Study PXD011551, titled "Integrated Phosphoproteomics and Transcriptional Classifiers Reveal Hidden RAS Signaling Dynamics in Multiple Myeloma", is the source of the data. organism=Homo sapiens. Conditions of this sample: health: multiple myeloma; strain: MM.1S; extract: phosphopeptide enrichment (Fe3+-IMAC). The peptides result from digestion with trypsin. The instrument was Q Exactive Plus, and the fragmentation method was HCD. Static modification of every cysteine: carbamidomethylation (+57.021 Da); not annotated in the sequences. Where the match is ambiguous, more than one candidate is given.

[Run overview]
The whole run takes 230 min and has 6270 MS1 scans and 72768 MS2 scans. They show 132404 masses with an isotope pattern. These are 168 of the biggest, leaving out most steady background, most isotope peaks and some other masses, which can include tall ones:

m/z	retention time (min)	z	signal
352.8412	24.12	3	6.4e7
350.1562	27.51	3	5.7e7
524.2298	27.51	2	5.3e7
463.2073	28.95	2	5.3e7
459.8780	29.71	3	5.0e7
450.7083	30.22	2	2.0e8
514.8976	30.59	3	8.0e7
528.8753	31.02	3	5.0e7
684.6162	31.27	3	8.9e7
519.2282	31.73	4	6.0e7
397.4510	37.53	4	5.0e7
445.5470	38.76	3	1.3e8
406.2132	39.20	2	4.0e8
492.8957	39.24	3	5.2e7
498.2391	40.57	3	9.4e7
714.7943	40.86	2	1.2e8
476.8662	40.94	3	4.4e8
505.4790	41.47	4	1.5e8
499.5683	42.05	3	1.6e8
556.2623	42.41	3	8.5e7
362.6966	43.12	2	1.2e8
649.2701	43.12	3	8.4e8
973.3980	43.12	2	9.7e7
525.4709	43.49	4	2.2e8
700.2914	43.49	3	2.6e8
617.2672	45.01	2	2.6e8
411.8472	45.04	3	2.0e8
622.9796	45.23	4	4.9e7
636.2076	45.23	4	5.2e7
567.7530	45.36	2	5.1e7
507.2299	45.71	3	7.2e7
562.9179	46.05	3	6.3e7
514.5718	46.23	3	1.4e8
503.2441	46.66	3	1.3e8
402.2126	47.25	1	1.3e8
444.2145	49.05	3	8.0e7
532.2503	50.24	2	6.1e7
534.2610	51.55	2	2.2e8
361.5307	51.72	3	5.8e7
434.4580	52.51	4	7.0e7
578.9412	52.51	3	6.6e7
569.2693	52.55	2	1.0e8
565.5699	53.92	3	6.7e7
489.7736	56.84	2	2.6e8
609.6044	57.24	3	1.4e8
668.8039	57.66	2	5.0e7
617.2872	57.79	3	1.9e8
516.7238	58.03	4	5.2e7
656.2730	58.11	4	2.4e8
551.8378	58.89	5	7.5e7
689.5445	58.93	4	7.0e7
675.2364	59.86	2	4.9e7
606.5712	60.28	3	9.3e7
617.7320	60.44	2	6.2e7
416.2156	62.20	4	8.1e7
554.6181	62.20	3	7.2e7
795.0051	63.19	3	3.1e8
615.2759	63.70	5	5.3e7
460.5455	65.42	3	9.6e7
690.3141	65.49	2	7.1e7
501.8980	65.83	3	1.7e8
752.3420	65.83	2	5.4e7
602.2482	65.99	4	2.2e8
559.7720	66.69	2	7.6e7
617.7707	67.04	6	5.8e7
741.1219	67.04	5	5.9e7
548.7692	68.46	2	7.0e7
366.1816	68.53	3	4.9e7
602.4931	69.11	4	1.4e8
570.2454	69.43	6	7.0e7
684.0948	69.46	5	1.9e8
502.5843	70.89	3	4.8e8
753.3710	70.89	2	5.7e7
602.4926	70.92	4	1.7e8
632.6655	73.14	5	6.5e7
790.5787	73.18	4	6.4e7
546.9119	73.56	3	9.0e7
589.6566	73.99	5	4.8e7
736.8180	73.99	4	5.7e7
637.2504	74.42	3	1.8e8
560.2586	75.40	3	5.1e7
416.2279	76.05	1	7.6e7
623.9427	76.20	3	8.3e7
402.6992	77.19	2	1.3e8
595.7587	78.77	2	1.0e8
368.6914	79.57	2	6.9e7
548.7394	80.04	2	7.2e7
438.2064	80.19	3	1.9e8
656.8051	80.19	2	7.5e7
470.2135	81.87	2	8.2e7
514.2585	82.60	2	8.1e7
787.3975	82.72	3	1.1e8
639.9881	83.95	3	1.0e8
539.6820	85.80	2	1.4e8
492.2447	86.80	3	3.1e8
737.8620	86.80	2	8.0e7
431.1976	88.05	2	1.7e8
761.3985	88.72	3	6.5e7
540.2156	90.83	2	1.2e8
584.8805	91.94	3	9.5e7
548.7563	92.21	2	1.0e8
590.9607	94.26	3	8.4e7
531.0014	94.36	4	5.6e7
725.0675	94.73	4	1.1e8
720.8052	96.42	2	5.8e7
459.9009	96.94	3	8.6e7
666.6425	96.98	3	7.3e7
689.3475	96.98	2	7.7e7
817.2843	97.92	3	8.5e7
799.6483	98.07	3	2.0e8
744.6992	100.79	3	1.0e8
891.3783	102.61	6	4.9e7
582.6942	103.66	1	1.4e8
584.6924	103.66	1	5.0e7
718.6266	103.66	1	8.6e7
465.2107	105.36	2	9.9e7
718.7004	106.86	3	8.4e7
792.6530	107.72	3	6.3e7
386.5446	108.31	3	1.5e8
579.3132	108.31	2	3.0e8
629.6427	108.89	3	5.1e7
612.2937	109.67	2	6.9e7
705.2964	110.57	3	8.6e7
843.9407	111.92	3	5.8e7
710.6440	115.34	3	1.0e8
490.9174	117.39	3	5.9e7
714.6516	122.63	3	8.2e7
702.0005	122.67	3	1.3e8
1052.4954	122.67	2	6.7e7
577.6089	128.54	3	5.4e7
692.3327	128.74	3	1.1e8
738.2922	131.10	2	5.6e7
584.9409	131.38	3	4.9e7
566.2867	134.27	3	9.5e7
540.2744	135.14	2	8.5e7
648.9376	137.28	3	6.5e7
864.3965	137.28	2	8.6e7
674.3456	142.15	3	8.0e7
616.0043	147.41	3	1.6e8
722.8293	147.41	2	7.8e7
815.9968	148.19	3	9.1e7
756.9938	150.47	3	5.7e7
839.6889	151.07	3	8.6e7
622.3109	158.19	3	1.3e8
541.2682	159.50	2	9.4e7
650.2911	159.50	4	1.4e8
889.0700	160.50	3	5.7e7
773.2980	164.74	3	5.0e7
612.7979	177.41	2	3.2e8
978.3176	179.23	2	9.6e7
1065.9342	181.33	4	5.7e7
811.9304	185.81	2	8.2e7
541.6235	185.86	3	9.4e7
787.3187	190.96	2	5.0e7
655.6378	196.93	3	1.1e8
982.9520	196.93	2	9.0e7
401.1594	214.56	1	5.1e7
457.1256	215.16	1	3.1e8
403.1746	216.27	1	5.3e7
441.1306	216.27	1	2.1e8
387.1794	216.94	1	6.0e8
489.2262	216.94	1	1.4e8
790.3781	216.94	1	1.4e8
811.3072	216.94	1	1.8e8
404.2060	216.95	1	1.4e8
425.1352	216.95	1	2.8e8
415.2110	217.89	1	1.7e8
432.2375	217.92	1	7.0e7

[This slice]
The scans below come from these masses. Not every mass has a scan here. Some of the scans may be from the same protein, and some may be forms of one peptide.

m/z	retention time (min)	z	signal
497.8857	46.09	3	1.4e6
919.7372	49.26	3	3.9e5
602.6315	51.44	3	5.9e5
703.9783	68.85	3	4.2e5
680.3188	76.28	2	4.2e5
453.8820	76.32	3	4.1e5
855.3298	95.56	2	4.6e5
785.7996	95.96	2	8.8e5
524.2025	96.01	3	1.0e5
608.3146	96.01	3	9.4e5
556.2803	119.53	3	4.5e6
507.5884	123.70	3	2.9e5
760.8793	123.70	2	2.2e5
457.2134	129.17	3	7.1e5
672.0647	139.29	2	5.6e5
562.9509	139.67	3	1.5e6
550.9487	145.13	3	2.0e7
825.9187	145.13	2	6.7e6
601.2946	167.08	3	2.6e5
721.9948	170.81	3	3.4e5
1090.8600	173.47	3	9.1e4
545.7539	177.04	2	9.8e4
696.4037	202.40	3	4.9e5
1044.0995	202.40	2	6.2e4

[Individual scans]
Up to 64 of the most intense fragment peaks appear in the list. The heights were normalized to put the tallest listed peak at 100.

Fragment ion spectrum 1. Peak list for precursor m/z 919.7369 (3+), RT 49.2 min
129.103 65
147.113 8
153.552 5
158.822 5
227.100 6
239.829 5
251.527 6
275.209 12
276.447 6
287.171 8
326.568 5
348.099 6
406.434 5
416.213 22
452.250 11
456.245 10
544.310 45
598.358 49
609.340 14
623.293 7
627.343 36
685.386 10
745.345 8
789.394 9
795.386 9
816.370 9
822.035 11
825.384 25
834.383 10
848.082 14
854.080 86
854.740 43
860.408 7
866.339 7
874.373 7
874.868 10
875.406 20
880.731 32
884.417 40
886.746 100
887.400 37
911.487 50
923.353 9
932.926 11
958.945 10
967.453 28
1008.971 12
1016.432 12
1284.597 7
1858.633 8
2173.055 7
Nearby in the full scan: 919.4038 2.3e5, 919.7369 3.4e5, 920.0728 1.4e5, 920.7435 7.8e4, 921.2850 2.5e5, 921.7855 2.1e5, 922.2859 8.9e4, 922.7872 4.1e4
Peak labels: no assignments
Peptide call: unidentified

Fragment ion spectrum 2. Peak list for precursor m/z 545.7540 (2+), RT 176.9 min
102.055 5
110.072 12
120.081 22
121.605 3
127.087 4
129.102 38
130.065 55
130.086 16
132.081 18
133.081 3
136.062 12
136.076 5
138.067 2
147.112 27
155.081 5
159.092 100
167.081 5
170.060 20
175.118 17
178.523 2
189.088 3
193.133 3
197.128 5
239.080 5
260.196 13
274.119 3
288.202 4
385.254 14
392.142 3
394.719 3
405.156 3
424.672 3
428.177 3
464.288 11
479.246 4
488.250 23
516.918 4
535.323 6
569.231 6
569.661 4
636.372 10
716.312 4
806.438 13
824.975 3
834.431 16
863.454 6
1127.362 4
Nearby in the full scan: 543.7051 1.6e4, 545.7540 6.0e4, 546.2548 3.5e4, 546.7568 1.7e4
Peak labels: Imm-F (120.08), y1-H2O (129.10), y1-NH3 (130.09), y1 (147.11), Imm-W (159.09), y2 (260.20), b2 (274.12), y4 (464.29), y5 (535.32), y6 (636.37), y8-H3PO4 (806.44)
Peptide call: WST[Phospho]TAGFLK - likely; else WS[Phospho]TTAGFLK - long shot
Localization is not certain.
Protein: Partitioning defective 3 homolog (PARD3, Q8TEW0)

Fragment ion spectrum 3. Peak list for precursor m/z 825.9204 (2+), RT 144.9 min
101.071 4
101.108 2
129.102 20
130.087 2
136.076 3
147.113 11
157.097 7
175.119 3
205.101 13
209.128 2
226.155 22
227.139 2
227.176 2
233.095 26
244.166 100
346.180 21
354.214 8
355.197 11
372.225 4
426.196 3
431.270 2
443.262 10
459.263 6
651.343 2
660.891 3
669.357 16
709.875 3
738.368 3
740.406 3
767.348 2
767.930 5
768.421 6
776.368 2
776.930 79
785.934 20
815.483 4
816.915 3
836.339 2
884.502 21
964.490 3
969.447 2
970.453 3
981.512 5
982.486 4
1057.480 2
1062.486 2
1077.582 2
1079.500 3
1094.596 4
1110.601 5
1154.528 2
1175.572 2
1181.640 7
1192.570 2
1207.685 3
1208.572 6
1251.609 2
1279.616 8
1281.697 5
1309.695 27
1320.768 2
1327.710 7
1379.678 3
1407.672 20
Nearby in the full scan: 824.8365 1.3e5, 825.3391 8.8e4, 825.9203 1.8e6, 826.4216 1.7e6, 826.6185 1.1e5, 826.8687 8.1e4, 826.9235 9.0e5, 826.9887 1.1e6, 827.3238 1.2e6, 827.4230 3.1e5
Peak labels: Imm-Q (101.07), Imm-K (101.11), y1-H2O (129.10), y1-NH3 (130.09), y1 (147.11), a2 (205.10), y2-H2O (226.16), y2-NH3 (227.14), int(LL) (227.18), b2 (233.10), y2 (244.17), b3 (346.18), y3-H2O (354.21), y3-NH3 (355.20), y3 (372.23), int(PEAQ) (426.20), a4 (431.27), y4 (443.26), b4 (459.26), y6-H2O (651.34), y12-H3PO4²⁺ (660.89), y6 (669.36), y12²⁺ (709.88), p-H3PO4²⁺ (776.93), b7 (815.48), p-H2O²⁺ (816.92), b8-H3PO4 (884.50), y9-H3PO4 (981.51), b8 (982.49), y10-H3PO4 (1094.60), b10-H3PO4 (1110.60), b11-H3PO4 (1181.64), y10 (1192.57), y11-H3PO4 (1207.69), b10 (1208.57), a11 (1251.61), b11 (1279.62), b12-H3PO4 (1309.70), y12-H3PO4 (1320.77), a12 (1379.68), b12 (1407.67)
Peptide call: TMLLLSRS[Phospho]PEAQPK - near certain
Protein: Double-stranded RNA-specific adenosine deaminase (ADAR, P55265)

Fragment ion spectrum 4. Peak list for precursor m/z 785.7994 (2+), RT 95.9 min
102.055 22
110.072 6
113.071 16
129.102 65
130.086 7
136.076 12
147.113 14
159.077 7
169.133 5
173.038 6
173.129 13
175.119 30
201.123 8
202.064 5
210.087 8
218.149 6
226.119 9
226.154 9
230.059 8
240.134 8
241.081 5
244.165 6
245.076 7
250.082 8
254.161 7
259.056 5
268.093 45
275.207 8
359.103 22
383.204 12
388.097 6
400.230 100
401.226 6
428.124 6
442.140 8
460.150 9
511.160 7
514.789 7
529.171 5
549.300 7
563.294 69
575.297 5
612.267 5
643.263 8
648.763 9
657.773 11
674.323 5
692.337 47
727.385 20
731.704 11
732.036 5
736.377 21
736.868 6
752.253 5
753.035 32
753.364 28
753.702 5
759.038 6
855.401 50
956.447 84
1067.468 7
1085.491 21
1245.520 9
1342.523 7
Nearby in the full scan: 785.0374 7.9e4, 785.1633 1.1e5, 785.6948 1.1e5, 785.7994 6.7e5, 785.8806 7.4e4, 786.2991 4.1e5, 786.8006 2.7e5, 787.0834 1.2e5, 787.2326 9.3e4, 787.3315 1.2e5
Peak labels: Imm-E (102.06), Imm-Y (136.08), b2 (159.08), y1 (175.12), int(PQ) (226.12), y3-NH3 (383.20), y3 (400.23), y4 (563.29), y10-H3PO4²⁺ (657.77), y5-H2O (674.32), y5 (692.34), y6 (855.40), y7 (956.45), y8 (1085.49), y9 (1245.52)
Peptide call: ASS[Phospho]CETYEYPQR - very likely
Protein: GRB2-associated-binding protein 2 (GAB2, Q9UQC2)

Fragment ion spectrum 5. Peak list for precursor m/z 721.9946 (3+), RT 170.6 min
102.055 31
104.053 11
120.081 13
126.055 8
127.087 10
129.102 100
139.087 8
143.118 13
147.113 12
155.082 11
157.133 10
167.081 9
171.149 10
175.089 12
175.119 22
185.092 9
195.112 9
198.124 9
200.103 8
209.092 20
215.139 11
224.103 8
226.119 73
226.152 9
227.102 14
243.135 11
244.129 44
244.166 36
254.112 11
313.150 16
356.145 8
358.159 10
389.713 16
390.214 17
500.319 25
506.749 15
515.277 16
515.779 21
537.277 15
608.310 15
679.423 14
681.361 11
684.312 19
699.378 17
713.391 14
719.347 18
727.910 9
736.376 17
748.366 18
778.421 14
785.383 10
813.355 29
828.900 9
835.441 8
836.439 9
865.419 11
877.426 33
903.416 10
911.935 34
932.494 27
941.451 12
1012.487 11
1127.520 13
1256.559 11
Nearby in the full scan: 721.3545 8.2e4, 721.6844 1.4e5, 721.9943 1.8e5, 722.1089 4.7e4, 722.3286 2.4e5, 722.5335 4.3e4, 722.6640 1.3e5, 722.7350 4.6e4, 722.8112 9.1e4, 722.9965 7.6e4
Peak labels: Imm-E (102.06), Imm-F (120.08), y1 (175.12), b2-H2O (226.12), b2-NH3 (227.10), b2 (244.13), b3-H3PO4 (313.15), int(LED) (358.16), y8²⁺ (506.75), y5 (684.31), y13²⁺ (785.38), y6 (813.36), y14²⁺ (828.90), y15²⁺ (877.43), y16-H3PO4²⁺ (911.94), y7 (941.45), y8 (1012.49), y9 (1127.52), y10 (1256.56)
Peptide call: DKS[Phospho]PSSLLEDAKETCFTR - near certain
Protein: Tyrosine-protein kinase ABL2 (ABL2, P42684)

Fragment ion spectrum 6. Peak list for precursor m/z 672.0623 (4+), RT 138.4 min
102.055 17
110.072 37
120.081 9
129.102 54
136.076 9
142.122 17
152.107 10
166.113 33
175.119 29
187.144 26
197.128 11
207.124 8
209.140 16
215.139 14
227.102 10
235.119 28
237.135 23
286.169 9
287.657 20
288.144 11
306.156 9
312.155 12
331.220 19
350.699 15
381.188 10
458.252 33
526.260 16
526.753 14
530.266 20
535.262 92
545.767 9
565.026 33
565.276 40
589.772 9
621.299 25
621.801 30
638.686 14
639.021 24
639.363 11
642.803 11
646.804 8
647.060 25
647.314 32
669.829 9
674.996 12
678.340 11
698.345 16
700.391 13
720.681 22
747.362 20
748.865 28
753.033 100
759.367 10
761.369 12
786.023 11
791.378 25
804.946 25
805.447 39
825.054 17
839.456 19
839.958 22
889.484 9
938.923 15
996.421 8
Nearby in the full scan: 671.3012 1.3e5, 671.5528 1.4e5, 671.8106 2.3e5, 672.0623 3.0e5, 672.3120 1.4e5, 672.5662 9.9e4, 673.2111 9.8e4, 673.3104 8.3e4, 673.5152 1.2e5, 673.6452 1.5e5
Peak labels: Imm-H (110.07), y2²⁺ (166.11), y1 (175.12), a2 (187.14), b2-H2O (197.13), b2 (215.14), y4²⁺ (287.66), b3-H2O (312.16), y2 (331.22), y8-H2O²⁺ (526.26), y8-NH3²⁺ (526.75), y8²⁺ (535.26), b10²⁺ (545.77), p-H3PO4⁴⁺ (647.31), y11-H3PO4²⁺ (669.83), y12-H3PO4²⁺ (698.35), y13-H3PO4²⁺ (748.87), b15-H3PO4²⁺ (759.37)
Peptide call: LTDPHRAPSDTGSLS[Phospho]PPWDQDRR selected as M+1 - likely; else LTDPHRAPSDTGS[Phospho]LSPPWDQDRR selected as M+1 - long shot
Localization is not certain.
Protein: Melanoma inhibitory activity protein 2 (MIA2, Q96PC5)

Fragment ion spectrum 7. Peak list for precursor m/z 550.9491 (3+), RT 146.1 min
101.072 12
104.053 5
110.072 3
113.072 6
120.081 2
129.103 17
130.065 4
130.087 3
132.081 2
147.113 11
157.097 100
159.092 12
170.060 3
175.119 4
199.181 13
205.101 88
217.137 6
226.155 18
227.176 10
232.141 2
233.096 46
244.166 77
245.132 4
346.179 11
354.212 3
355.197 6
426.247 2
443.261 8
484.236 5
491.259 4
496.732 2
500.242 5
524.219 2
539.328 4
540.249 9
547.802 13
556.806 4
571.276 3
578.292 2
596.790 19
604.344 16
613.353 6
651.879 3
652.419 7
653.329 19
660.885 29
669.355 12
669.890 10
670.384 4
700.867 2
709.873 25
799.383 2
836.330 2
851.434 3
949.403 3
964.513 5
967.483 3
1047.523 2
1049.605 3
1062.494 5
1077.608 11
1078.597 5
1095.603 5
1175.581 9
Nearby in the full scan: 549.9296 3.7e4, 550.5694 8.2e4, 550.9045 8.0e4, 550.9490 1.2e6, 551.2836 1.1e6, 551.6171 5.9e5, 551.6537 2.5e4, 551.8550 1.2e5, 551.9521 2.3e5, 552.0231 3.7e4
The same neutral mass as scan 3, at another charge. Shared peaks include that scan's b2, b3, y1, y2, y4, y6 and y12²⁺.
Peak labels: Imm-Q (101.07), Imm-M (104.05), y1-H2O (129.10), y1-NH3 (130.09), y1 (147.11), int(LL-CO) (199.18), a2 (205.10), int(ML-CO) (217.14), y2-H2O (226.16), int(LL) (227.18), b2 (233.10), y2 (244.17), int(ML) (245.13), b3 (346.18), y3-H2O (354.21), y3-NH3 (355.20), y4 (443.26), y9-H3PO4²⁺ (491.26), y8²⁺ (496.73), int(LSRS[Phospho]) (524.22), y9²⁺ (540.25), y10-H3PO4²⁺ (547.80), y10²⁺ (596.79), y11-H3PO4²⁺ (604.34), y11²⁺ (653.33), y12-H3PO4²⁺ (660.89), y6 (669.36), y12-H2O²⁺ (700.87), y12²⁺ (709.87)
Peptide call: TMLLLSRS[Phospho]PEAQPK - very likely; else TMLLLS[Phospho]RSPEAQPK - long shot
Localization is not certain.
Protein: Double-stranded RNA-specific adenosine deaminase (ADAR, P55265)

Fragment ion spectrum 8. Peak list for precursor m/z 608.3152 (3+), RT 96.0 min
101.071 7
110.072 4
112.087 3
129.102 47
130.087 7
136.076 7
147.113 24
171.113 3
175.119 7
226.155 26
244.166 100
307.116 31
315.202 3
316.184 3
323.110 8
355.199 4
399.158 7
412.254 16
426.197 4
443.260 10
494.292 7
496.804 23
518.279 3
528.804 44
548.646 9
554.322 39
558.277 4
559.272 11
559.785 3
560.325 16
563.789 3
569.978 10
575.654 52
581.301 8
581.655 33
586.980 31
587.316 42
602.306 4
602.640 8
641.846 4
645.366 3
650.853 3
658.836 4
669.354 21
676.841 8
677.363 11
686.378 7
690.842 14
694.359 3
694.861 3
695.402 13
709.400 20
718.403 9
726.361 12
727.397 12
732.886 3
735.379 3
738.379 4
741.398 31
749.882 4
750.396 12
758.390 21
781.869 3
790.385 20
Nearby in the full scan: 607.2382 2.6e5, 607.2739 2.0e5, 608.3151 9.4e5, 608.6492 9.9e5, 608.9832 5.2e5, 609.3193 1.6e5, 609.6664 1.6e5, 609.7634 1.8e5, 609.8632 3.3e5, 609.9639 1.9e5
Compared with scan 3, the neutral mass is about 172.10 Da heavier. The peaks in common include scan 3's y1, y2, y4 and y6. Shifted by that mass: that scan's b3 to 518.28 (b4 here).
Peak labels: Imm-Q (101.07), Imm-R-NH3 (112.09), y1-H2O (129.10), y1-NH3 (130.09), y1 (147.11), y2-H2O (226.16), y2 (244.17), b5²⁺ (316.18), y3-NH3 (355.20), int(PEAQ) (426.20), y4 (443.26), b8²⁺ (494.29), b4 (518.28), b9-H3PO4²⁺ (528.80), p-H3PO4³⁺ (575.65), p-CH4SO³⁺ (586.98), p-CH4SO³⁺ isotope (587.32), p-H2O³⁺ (602.31), p-NH3³⁺ (602.64), b11-H3PO4²⁺ (641.85), y6 (669.35), b12-H3PO4²⁺ (677.36), b11²⁺ (690.84), b12²⁺ (726.36), y7-H3PO4 (738.38), b13-H3PO4²⁺ (741.40), b13-NH3²⁺ (781.87), b13²⁺ (790.39)
Peptide call: RTM[Oxidation]LLLSRS[Phospho]PEAQPK - near certain
Protein: Double-stranded RNA-specific adenosine deaminase (ADAR, P55265)

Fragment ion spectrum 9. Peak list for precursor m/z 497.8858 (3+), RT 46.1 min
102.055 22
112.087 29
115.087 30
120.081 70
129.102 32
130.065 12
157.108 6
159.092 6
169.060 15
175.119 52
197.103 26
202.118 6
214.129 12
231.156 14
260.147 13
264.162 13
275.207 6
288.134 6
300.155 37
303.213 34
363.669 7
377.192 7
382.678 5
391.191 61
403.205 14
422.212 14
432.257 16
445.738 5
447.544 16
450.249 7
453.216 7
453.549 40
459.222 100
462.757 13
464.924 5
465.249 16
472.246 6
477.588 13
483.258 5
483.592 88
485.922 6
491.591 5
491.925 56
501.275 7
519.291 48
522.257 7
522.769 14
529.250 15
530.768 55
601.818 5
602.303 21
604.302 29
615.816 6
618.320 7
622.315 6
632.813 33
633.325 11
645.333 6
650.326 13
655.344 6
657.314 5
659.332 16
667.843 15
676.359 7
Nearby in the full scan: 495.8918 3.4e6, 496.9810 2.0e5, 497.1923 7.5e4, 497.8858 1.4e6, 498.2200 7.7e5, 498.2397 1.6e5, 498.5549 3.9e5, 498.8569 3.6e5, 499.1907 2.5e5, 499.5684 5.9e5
Peak labels: a1 (102.06), Imm-R-NH3 (112.09), Imm-F (120.08), y1-H2O (157.11), b2-H2O (169.06), y1 (175.12), y4²⁺ (260.15), y2 (303.21), y3 (432.26), y4-H2O (501.28), y4 (519.29), b5-H2O (529.25), y9-H3PO4²⁺ (530.77), y10-H3PO4²⁺ (604.30), y11-H3PO4²⁺ (632.81), y5 (650.33), b6-H2O (657.31)
Peptide call: EGFGRQS[Phospho]MSEKR - near certain
Protein: Partitioning defective 3 homolog (PARD3, Q8TEW0)

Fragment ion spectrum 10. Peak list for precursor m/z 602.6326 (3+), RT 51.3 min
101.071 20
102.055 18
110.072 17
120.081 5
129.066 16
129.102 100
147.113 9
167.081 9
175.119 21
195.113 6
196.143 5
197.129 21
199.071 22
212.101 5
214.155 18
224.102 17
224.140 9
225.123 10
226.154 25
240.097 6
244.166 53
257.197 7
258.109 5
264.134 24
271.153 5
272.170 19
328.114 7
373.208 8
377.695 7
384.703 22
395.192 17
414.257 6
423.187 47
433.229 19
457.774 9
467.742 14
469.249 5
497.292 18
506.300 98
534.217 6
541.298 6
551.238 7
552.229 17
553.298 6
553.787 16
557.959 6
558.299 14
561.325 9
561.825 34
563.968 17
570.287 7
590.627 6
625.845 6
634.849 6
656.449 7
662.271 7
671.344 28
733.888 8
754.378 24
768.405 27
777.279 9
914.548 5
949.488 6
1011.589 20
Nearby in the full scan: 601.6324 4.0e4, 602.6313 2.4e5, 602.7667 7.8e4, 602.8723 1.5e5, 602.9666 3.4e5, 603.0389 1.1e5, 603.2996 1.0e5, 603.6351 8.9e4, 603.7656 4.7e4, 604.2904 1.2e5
Peak labels: a1 (101.07), Imm-E (102.06), y1-H2O (129.10), y1 (147.11), a2 (214.16), b2-H2O (224.14), b2-NH3 (225.12), y2-H2O (226.15), y2 (244.17), y8²⁺ (414.26), y9²⁺ (457.77), y10-H2O²⁺ (497.29), y10²⁺ (506.30), y11-H2O²⁺ (561.33), y11-NH3²⁺ (561.83), y12-H2O²⁺ (625.85), y12²⁺ (634.85), y6 (656.45), y14-H3PO4²⁺ (733.89), b6-H2O (777.28), y9 (914.55), y10 (1011.59)
Peptide call: QLS[Phospho]EEQPSGNGVKKPK - near certain
Protein: mRNA (2'-O-methyladenosine-N(6)-)-methyltransferase (PCIF1, Q9H4Z3)

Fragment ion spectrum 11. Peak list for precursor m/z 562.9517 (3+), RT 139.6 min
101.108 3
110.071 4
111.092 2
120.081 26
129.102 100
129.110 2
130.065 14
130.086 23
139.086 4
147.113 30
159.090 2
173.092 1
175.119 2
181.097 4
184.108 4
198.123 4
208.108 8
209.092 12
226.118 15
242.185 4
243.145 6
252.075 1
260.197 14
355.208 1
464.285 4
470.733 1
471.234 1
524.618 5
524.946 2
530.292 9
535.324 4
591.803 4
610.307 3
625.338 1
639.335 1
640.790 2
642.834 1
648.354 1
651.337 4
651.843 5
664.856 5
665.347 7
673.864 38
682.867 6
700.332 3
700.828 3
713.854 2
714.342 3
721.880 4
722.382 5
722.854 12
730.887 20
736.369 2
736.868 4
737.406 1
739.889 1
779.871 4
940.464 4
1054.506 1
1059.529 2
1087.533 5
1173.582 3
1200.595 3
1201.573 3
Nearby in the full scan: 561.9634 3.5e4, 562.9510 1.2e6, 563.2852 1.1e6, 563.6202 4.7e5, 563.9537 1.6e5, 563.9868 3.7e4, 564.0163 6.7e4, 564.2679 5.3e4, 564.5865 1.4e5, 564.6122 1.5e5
Peak labels: a1 (101.11), Imm-F (120.08), y1-H2O (129.10), y1-NH3 (130.09), y1 (147.11), Imm-W (159.09), int(TA) (173.09), b2-NH3 (226.12), y2-H2O (242.19), b2 (243.15), y2 (260.20), int(PTR) (355.21), y4 (464.29), p-H3PO4³⁺ (530.29), y5 (535.32), b11-H3PO4²⁺ (591.80), y11-H3PO4²⁺ (625.34), b11²⁺ (640.79), b12-H3PO4²⁺ (665.35), y12-H3PO4²⁺ (673.86), y12-H2O²⁺ (713.85), y12-NH3²⁺ (714.34), b13-H3PO4²⁺ (721.88), b13-H3PO4²⁺ isotope (722.38), y12²⁺ (722.85), y13-H3PO4²⁺ (730.89), y7 (737.41), y13²⁺ (779.87)
Peptide call: KNPTRWS[Phospho]TTAGFLK - toss-up; else KNPT[Phospho]RWSTTAGFLK - long shot; else KNPTRWST[Phospho]TAGFLK - long shot; else KNPTRWSTT[Phospho]AGFLK - long shot
Localization is not certain.
Protein: Partitioning defective 3 homolog (PARD3, Q8TEW0)

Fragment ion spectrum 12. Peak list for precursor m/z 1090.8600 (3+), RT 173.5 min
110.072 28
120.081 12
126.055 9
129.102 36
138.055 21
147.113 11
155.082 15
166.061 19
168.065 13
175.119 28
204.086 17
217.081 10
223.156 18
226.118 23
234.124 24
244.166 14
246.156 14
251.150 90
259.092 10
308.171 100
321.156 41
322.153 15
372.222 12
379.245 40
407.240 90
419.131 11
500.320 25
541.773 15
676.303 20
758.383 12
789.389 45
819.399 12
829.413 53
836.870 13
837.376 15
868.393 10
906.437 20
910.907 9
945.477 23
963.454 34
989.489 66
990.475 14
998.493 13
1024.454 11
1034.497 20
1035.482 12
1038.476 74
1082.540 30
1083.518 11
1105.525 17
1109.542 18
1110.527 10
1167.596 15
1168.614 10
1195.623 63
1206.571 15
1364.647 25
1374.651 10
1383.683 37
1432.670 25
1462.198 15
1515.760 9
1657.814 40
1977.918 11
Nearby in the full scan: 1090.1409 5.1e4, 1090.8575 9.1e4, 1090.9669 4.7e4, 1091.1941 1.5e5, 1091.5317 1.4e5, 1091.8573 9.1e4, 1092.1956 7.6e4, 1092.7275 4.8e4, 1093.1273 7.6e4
Peak labels: Imm-H (110.07), Imm-F (120.08), int(GP) (155.08), y1 (175.12), int(SE) (217.08), a2 (223.16), int(GPA) (226.12), y2 (246.16), b2 (251.15), b3 (308.17), a4 (379.25), b4 (407.24), int(PPGS[Phospho]) (419.13), b11²⁺ (541.77), b16-H3PO4²⁺ (758.38), y17²⁺ (829.41), y8 (906.44), b10 (945.48), y9 (963.45), y21-H3PO4²⁺ (989.49), y10 (1034.50), y21²⁺ (1038.48), b11 (1082.54), b22²⁺ (1083.52), y11 (1105.53), b12 (1195.62), y12 (1206.57), y14 (1364.65), y29-H3PO4²⁺ (1383.68), y29²⁺ (1432.67), b16-H3PO4 (1515.76), y17 (1657.81)
Peptide call: LHGVPSEGPAHIPPGS[Phospho]PPVSATAAGPEASFEAR - very likely
Protein: Z-DNA-binding protein 1 (ZBP1, Q9H171)

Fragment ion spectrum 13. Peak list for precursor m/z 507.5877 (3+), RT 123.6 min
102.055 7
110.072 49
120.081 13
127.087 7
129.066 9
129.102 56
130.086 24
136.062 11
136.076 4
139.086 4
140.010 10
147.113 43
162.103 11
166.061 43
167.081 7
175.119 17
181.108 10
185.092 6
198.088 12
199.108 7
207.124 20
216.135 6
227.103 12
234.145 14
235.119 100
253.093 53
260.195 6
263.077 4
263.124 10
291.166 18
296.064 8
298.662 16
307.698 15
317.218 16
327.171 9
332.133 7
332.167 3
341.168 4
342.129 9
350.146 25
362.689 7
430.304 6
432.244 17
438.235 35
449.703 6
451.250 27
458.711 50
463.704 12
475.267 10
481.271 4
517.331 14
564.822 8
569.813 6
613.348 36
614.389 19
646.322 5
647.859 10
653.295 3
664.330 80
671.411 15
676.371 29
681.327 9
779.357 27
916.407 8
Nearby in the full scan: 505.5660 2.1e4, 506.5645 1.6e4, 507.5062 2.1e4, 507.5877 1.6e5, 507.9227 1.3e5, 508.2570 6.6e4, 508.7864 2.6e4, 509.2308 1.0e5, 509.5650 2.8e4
Peak labels: b2 (129.07), y1-H2O (129.10), y1-NH3 (130.09), y1 (147.11), b3-H3PO4 (198.09), y2 (260.20), b3 (296.06), y6²⁺ (307.70), y3 (317.22), y4 (430.30), y5 (517.33), y11²⁺ (564.82), y12²⁺ (613.35), y6 (614.39), y13-H3PO4²⁺ (647.86), b7-H3PO4 (653.30), y7 (671.41), y14-H3PO4²⁺ (676.37)
Peptide call: AGS[Phospho]PSRDVGPSLGLK - near certain
Protein: Partitioning defective 3 homolog (PARD3, Q8TEW0)

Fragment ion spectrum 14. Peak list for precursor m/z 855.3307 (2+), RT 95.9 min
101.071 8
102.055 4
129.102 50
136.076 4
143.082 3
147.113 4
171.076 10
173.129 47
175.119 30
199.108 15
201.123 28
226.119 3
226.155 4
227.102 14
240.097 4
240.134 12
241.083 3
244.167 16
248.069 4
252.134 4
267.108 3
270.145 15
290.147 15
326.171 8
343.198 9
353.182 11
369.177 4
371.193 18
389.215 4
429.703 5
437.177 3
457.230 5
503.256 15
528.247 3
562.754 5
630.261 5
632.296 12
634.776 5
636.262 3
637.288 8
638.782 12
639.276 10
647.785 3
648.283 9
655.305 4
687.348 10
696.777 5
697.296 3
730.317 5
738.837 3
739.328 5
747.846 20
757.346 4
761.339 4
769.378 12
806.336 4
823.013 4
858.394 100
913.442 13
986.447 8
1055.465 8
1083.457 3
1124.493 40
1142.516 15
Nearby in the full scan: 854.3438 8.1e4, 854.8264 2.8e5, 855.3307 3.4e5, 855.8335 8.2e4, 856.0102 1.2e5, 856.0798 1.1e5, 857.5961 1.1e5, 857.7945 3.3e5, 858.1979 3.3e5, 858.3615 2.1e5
Peak labels: Imm-Q (101.07), Imm-E (102.06), a2 (173.13), y1 (175.12), int(PE-CO) (199.11), b2 (201.12), int(QP) (226.12), int(PE) (227.10), b3-H3PO4 (270.15), y2 (290.15), b4-H3PO4 (371.19), y3 (389.22), y7²⁺ (429.70), y4 (503.26), y9-H3PO4²⁺ (528.25), y5 (632.30), y6 (761.34), y7 (858.39), y8 (986.45), y9-H3PO4 (1055.47), y10-H3PO4 (1142.52)
Peptide call: TVS[Phospho]TSS[Phospho]QPEENVDR selected as M+1 - likely; else TVST[Phospho]SS[Phospho]QPEENVDR selected as M+1 - long shot; else TVS[Phospho]TS[Phospho]SQPEENVDR selected as M+1 - long shot
Localization is not certain.
Protein: Tyrosine-protein kinase ABL2 (ABL2, P42684)

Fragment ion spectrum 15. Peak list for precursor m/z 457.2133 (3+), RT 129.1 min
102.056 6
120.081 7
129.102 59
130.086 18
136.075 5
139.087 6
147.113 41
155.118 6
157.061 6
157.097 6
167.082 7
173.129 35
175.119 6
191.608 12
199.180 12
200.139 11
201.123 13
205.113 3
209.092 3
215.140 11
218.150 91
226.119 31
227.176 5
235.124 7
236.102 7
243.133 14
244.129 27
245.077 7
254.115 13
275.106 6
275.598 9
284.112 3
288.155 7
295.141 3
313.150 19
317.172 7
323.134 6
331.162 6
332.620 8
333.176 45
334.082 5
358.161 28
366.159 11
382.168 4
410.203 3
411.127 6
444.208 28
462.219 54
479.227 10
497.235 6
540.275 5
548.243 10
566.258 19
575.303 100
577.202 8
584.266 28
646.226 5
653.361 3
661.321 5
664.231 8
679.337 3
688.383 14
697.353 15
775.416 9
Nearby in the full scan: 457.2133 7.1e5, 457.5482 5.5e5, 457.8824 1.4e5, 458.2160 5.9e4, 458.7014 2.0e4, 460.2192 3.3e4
Compared with scan 5, this peptide measures about 794.34 Da lighter. Shared peaks include that scan's b2. Moved by the same mass: that scan's y8 to 218.15 (y2 here), y9 to 333.18 (y3 here), y10 to 462.22 (y4 here).
Peak labels: Imm-E (102.06), y1-H2O (129.10), y1-NH3 (130.09), y1 (147.11), int(LL-CO) (199.18), y2-H2O (200.14), y2-NH3 (201.12), int(LE-CO) (215.14), y2 (218.15), b2-H2O (226.12), int(LL) (227.18), int(LE) (243.13), b2 (244.13), int(ED) (245.08), y5²⁺ (288.16), b3-H3PO4 (313.15), b6-H2O²⁺ (332.62), y3 (333.18), int(LED) (358.16), b4-H3PO4 (410.20), b3 (411.13), y4-H2O (444.21), y4 (462.22), b5-H3PO4 (497.24), y5 (575.30), b5-H2O (577.20), b6-H3PO4 (584.27), b6-H2O (664.23), y6 (688.38), b7-H3PO4 (697.35), y7 (775.42)
Peptide call: DKS[Phospho]PSSLLEDAK - very likely
Protein: Tyrosine-protein kinase ABL2 (ABL2, P42684)

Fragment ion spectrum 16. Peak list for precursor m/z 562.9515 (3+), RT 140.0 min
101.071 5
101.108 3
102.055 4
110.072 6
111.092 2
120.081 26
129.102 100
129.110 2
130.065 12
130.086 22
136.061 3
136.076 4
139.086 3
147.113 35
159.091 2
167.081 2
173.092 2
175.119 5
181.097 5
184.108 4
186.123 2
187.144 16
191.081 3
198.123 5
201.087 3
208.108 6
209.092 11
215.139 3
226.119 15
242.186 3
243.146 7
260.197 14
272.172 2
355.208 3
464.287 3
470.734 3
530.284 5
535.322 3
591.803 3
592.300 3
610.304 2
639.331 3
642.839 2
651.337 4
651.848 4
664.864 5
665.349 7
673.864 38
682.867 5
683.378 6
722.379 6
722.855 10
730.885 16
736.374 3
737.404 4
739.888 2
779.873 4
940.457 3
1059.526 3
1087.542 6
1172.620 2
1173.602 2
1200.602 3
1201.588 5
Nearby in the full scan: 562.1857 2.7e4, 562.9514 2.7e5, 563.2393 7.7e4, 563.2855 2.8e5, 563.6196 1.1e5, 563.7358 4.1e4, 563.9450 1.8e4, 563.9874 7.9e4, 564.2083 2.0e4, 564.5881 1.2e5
Peak labels: a1 (101.11), Imm-F (120.08), y1-H2O (129.10), y1-NH3 (130.09), y1 (147.11), Imm-W (159.09), int(TA) (173.09), b2-NH3 (226.12), y2-H2O (242.19), b2 (243.15), y2 (260.20), int(PTR) (355.21), y4 (464.29), p-H3PO4³⁺ (530.28), y5 (535.32), b11-H3PO4²⁺ (591.80), b11-H3PO4²⁺ isotope (592.30), y12-H3PO4²⁺ (673.86), y12²⁺ (722.86), y13-H3PO4²⁺ (730.89), y13²⁺ (779.87)
Peptide call: KNPTRWS[Phospho]TTAGFLK - toss-up; else KNPTRWST[Phospho]TAGFLK - long shot; else KNPTRWSTT[Phospho]AGFLK - long shot; else KNPT[Phospho]RWSTTAGFLK - long shot
Localization is not certain.
Protein: Partitioning defective 3 homolog (PARD3, Q8TEW0)

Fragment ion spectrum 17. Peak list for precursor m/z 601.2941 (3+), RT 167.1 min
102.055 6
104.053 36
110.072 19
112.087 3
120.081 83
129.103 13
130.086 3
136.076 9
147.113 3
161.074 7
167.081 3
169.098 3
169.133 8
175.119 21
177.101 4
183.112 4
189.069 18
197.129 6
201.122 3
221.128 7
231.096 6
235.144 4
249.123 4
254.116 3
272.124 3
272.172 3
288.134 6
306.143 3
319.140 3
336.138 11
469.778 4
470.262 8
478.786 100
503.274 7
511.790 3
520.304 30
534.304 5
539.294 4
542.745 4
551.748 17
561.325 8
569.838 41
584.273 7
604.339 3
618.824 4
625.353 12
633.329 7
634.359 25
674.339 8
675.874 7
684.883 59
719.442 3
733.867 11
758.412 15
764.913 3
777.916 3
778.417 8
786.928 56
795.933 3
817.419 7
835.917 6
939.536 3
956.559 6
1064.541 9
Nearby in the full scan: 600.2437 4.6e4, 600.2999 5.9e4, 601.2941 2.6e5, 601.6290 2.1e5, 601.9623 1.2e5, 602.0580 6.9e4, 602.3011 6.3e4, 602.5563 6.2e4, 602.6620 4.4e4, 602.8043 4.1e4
Peak labels: Imm-E (102.06), Imm-M (104.05), Imm-R-NH3 (112.09), Imm-F (120.08), a2 (161.07), int(PV-CO) (169.13), y1 (175.12), int(VT-H2O) (183.11), b2 (189.07), int(PV) (197.13), int(VT) (201.12), int(FT-CO) (221.13), int(TE) (231.10), int(FT) (249.12), int(GFT-H2O) (288.13), int(GFT) (306.14), b3 (336.14), y9-H2O²⁺ (469.78), y9²⁺ (478.79), y10-H3PO4²⁺ (520.30), y11-H3PO4²⁺ (569.84), y11²⁺ (618.82), y12-H3PO4²⁺ (634.36), y12-H2O²⁺ (674.34), y13-H3PO4²⁺ (684.88), y13²⁺ (733.87), y14-H3PO4²⁺ (758.41), y15-H3PO4²⁺ (786.93), y15²⁺ (835.92), y9-NH3 (939.54), y9 (956.56)
Peptide call: MGFTEVT[Phospho]PVTGASLRR - near certain
Protein: Double-stranded RNA-specific adenosine deaminase (ADAR, P55265)

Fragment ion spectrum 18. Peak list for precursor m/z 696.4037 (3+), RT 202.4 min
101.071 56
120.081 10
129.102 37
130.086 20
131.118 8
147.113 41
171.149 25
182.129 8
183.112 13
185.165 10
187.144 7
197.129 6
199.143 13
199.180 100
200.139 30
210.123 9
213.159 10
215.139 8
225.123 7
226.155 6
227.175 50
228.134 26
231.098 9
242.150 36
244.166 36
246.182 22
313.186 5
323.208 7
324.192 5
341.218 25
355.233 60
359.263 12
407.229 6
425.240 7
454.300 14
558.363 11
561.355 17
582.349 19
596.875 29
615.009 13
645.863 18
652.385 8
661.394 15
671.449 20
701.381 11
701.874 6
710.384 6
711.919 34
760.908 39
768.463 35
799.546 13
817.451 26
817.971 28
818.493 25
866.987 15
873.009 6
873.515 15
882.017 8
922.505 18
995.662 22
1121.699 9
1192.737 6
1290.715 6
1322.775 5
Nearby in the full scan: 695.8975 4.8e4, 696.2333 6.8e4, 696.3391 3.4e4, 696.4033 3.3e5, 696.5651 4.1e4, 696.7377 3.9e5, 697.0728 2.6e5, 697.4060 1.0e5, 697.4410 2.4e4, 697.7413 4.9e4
Peak labels: Imm-Q (101.07), y1-H2O (129.10), y1-NH3 (130.09), y1 (147.11), int(VL-CO) (185.17), int(LT-CO) (187.14), int(PV) (197.13), a2 (199.18), int(QV-CO) (200.14), int(VL) (213.16), int(LT) (215.14), b2 (227.18), int(QV) (228.13), int(TE) (231.10), int(LQ) (242.15), y4²⁺ (244.17), y2 (246.18), int(LAQ) (313.19), int(LQV) (341.22), b3 (355.23), y3 (359.26), b4 (454.30), y5 (558.36), y11-H3PO4²⁺ (561.36), y12-H3PO4²⁺ (596.88), y12²⁺ (645.86), y13-H3PO4²⁺ (661.39), y6 (671.45), y13-H2O²⁺ (701.38), y13-NH3²⁺ (701.87), y13²⁺ (710.38), y14-H3PO4²⁺ (711.92), y14²⁺ (760.91), y15-H3PO4²⁺ (768.46), y7 (799.55), y15²⁺ (817.45), y16²⁺ (866.99), y17-H3PO4²⁺ (882.02), y17-NH3²⁺ (922.51), y9 (995.66), y11-H3PO4 (1121.70), y12-H3PO4 (1192.74), y12 (1290.72)
Peptide call: ILQVLTEAGS[Phospho]PVKLAQLVK - near certain
Protein: Z-DNA-binding protein 1 (ZBP1, Q9H171)

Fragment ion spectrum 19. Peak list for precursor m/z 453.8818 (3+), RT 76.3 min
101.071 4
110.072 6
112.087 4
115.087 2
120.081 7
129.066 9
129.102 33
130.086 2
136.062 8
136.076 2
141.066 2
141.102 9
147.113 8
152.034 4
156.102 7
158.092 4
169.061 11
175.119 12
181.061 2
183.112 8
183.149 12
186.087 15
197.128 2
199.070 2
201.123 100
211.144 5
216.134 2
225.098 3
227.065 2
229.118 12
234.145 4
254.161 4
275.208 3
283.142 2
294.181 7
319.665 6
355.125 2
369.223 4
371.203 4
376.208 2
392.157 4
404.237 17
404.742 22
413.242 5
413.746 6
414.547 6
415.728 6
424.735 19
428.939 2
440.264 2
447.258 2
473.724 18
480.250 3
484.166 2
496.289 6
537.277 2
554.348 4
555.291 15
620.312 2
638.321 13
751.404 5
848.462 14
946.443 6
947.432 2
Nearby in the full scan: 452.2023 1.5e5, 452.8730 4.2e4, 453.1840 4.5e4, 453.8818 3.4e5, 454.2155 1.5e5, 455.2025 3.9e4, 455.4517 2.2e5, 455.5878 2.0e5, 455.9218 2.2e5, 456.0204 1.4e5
Peak labels: Imm-Q (101.07), Imm-H (110.07), y1-H2O (129.10), y1-NH3 (130.09), y1 (147.11), int(GQ-CO) (158.09), int(PI-CO) (183.15), int(GQ) (186.09), a2 (201.12), int(PI) (211.14), y2-H2O (216.13), int(SH) (225.10), b2 (229.12), y2 (234.15), int(GQP) (283.14), y6-H3PO4²⁺ (319.67), y3 (371.20), y7-H3PO4²⁺ (376.21), int(PIT[Phospho]) (392.16), y8-H3PO4²⁺ (424.74), y8²⁺ (473.72), y5-H2O (537.28), y5 (555.29), y6-H3PO4 (638.32), y7-H3PO4 (751.40), y8-H3PO4 (848.46), y8 (946.44)
Peptide call: DIGQPIT[Phospho]PSHSK - near certain
Protein: Z-DNA-binding protein 1 (ZBP1, Q9H171)

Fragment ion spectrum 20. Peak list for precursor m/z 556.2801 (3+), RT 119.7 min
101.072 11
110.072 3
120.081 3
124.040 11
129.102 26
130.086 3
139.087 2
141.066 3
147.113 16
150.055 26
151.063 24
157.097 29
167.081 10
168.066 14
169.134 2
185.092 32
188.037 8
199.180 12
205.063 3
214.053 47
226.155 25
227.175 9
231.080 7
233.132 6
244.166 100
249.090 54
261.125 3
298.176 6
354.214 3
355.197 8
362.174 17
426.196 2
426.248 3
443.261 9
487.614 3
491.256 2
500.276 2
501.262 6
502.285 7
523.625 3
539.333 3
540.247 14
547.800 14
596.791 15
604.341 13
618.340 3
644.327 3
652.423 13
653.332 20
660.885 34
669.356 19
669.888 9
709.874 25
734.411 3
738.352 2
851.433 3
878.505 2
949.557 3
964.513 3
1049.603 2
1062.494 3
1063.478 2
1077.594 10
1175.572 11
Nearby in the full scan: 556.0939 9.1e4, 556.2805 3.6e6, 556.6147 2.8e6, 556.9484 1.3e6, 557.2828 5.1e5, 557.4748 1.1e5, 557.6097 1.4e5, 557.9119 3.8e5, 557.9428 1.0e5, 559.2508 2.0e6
Relative to scan 3, this peptide measures about 15.99 Da heavier. Shared peaks include scan 3's y1, y2, y4, y6 and y12²⁺. Moved by the same mass: that scan's b2 to 249.09, b3 to 362.17.
Peak labels: Imm-Q (101.07), y1-H2O (129.10), y1-NH3 (130.09), y1 (147.11), b2-CH4SO (185.09), int(LL-CO) (199.18), y2-H2O (226.16), int(LL) (227.18), b2-H2O (231.08), int(M[Oxidation]L-CO) (233.13), y2 (244.17), b2 (249.09), int(M[Oxidation]L) (261.13), b3-CH4SO (298.18), y3-H2O (354.21), y3-NH3 (355.20), b3 (362.17), int(PEAQ) (426.20), y4 (443.26), y9-H3PO4²⁺ (491.26), p-H3PO4³⁺ (523.63), y9²⁺ (540.25), y10-H3PO4²⁺ (547.80), y10²⁺ (596.79), y11-H3PO4²⁺ (604.34), y11-H2O²⁺ (644.33), y11²⁺ (653.33), y12-H3PO4²⁺ (660.89), y6 (669.36), y12²⁺ (709.87)
Peptide call: TM[Oxidation]LLLSRS[Phospho]PEAQPK - likely; else TM[Oxidation]LLLS[Phospho]RSPEAQPK - long shot
Localization is not certain.
Protein: Double-stranded RNA-specific adenosine deaminase (ADAR, P55265)

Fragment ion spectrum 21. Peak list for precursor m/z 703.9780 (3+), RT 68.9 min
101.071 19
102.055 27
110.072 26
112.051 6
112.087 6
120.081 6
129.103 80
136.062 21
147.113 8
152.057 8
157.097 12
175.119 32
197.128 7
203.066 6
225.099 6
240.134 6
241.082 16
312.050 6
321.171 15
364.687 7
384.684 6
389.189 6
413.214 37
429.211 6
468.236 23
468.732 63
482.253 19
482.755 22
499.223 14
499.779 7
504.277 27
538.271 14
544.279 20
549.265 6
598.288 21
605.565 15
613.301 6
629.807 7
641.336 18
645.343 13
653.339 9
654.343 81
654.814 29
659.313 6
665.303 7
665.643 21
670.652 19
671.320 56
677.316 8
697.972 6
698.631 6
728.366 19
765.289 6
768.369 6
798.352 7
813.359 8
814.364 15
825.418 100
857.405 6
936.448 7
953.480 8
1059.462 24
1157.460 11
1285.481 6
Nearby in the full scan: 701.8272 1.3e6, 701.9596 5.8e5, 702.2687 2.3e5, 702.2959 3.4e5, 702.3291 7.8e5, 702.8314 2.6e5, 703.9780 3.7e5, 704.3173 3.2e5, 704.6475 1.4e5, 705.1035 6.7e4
Peak labels: Imm-Q (101.07), Imm-E (102.06), Imm-H (110.07), Imm-R-NH3 (112.09), y1 (175.12), int(SD) (203.07), int(SH) (225.10), y5²⁺ (321.17), y6²⁺ (364.69), y7²⁺ (413.21), b9-H3PO4²⁺ (429.21), y8-H2O²⁺ (468.24), y8-NH3²⁺ (468.73), b5-H3PO4 (499.22), y4 (504.28), b6-H3PO4 (598.29), y5 (641.34), p-H3PO4³⁺ (671.32), p-H2O³⁺ (697.97), y6 (728.37), b7-H2O (765.29), b16-H3PO4²⁺ (798.35), y7 (825.42), b9-H3PO4 (857.41), y8-NH3 (936.45), y8 (953.48), b11-H3PO4 (1059.46)
Peptide call: SGRES[Phospho]VSTASDQPSHSLER - toss-up; else S[Phospho]GRESVSTASDQPSHSLER - long shot
Localization is not certain.
Protein: Partitioning defective 3 homolog (PARD3, Q8TEW0)

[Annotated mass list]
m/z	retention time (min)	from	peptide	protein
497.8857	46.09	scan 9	EGFGRQS[Phospho]MSEKR	PARD3
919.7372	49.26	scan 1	unassigned	-
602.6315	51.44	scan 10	QLS[Phospho]EEQPSGNGVKKPK	PCIF1
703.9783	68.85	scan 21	SGRES[Phospho]VSTASDQPSHSLER (site uncertain)	PARD3
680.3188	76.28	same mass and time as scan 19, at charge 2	DIGQPIT[Phospho]PSHSK	ZBP1
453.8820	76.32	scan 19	DIGQPIT[Phospho]PSHSK	ZBP1
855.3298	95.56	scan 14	TVS[Phospho]TSS[Phospho]QPEENVDR selected as M+1 (site uncertain)	ABL2
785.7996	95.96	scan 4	ASS[Phospho]CETYEYPQR	GAB2
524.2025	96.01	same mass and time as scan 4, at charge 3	ASS[Phospho]CETYEYPQR	GAB2
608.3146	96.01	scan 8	RTM[Oxidation]LLLSRS[Phospho]PEAQPK	ADAR
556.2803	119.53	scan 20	TM[Oxidation]LLLSRS[Phospho]PEAQPK (site uncertain)	ADAR
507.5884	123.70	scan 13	AGS[Phospho]PSRDVGPSLGLK	PARD3
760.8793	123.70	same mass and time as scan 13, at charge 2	AGS[Phospho]PSRDVGPSLGLK	PARD3
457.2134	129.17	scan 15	DKS[Phospho]PSSLLEDAK	ABL2
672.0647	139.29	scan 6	LTDPHRAPSDTGSLS[Phospho]PPWDQDRR selected as M+1 (site uncertain)	MIA2
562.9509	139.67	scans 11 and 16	KNPTRWS[Phospho]TTAGFLK (site uncertain)	PARD3
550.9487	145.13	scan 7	TMLLLSRS[Phospho]PEAQPK (site uncertain)	ADAR
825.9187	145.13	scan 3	TMLLLSRS[Phospho]PEAQPK	ADAR
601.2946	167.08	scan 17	MGFTEVT[Phospho]PVTGASLRR	ADAR
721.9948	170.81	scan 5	DKS[Phospho]PSSLLEDAKETCFTR	ABL2
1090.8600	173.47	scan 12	LHGVPSEGPAHIPPGS[Phospho]PPVSATAAGPEASFEAR	ZBP1
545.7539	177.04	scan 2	WST[Phospho]TAGFLK (site uncertain)	PARD3
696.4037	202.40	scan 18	ILQVLTEAGS[Phospho]PVKLAQLVK	ZBP1
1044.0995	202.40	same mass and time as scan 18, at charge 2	ILQVLTEAGS[Phospho]PVKLAQLVK	ZBP1

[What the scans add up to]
- Scans 2, 9, 11, 13, 16 and 21: 5 peptides of Partitioning defective 3 homolog (PARD3, Q8TEW0). These scans cover residues 168-181, 821-832, 871-885 and 958-976 of its 1356 residues.
- Scans 3, 7, 8, 17 and 20: 3 peptides of Double-stranded RNA-specific adenosine deaminase (ADAR, P55265). These scans cover residues 802-831 of its 1226 residues.
- Scans 5, 14 and 15: 3 peptides of Tyrosine-protein kinase ABL2 (ABL2, P42684). These scans cover residues 629-646 and 815-828 of its 1182 residues.
- Scans 12, 18 and 19: 3 peptides of Z-DNA-binding protein 1 (ZBP1, Q9H171). These scans cover residues 18-36, 274-306 and 380-391 of its 429 residues.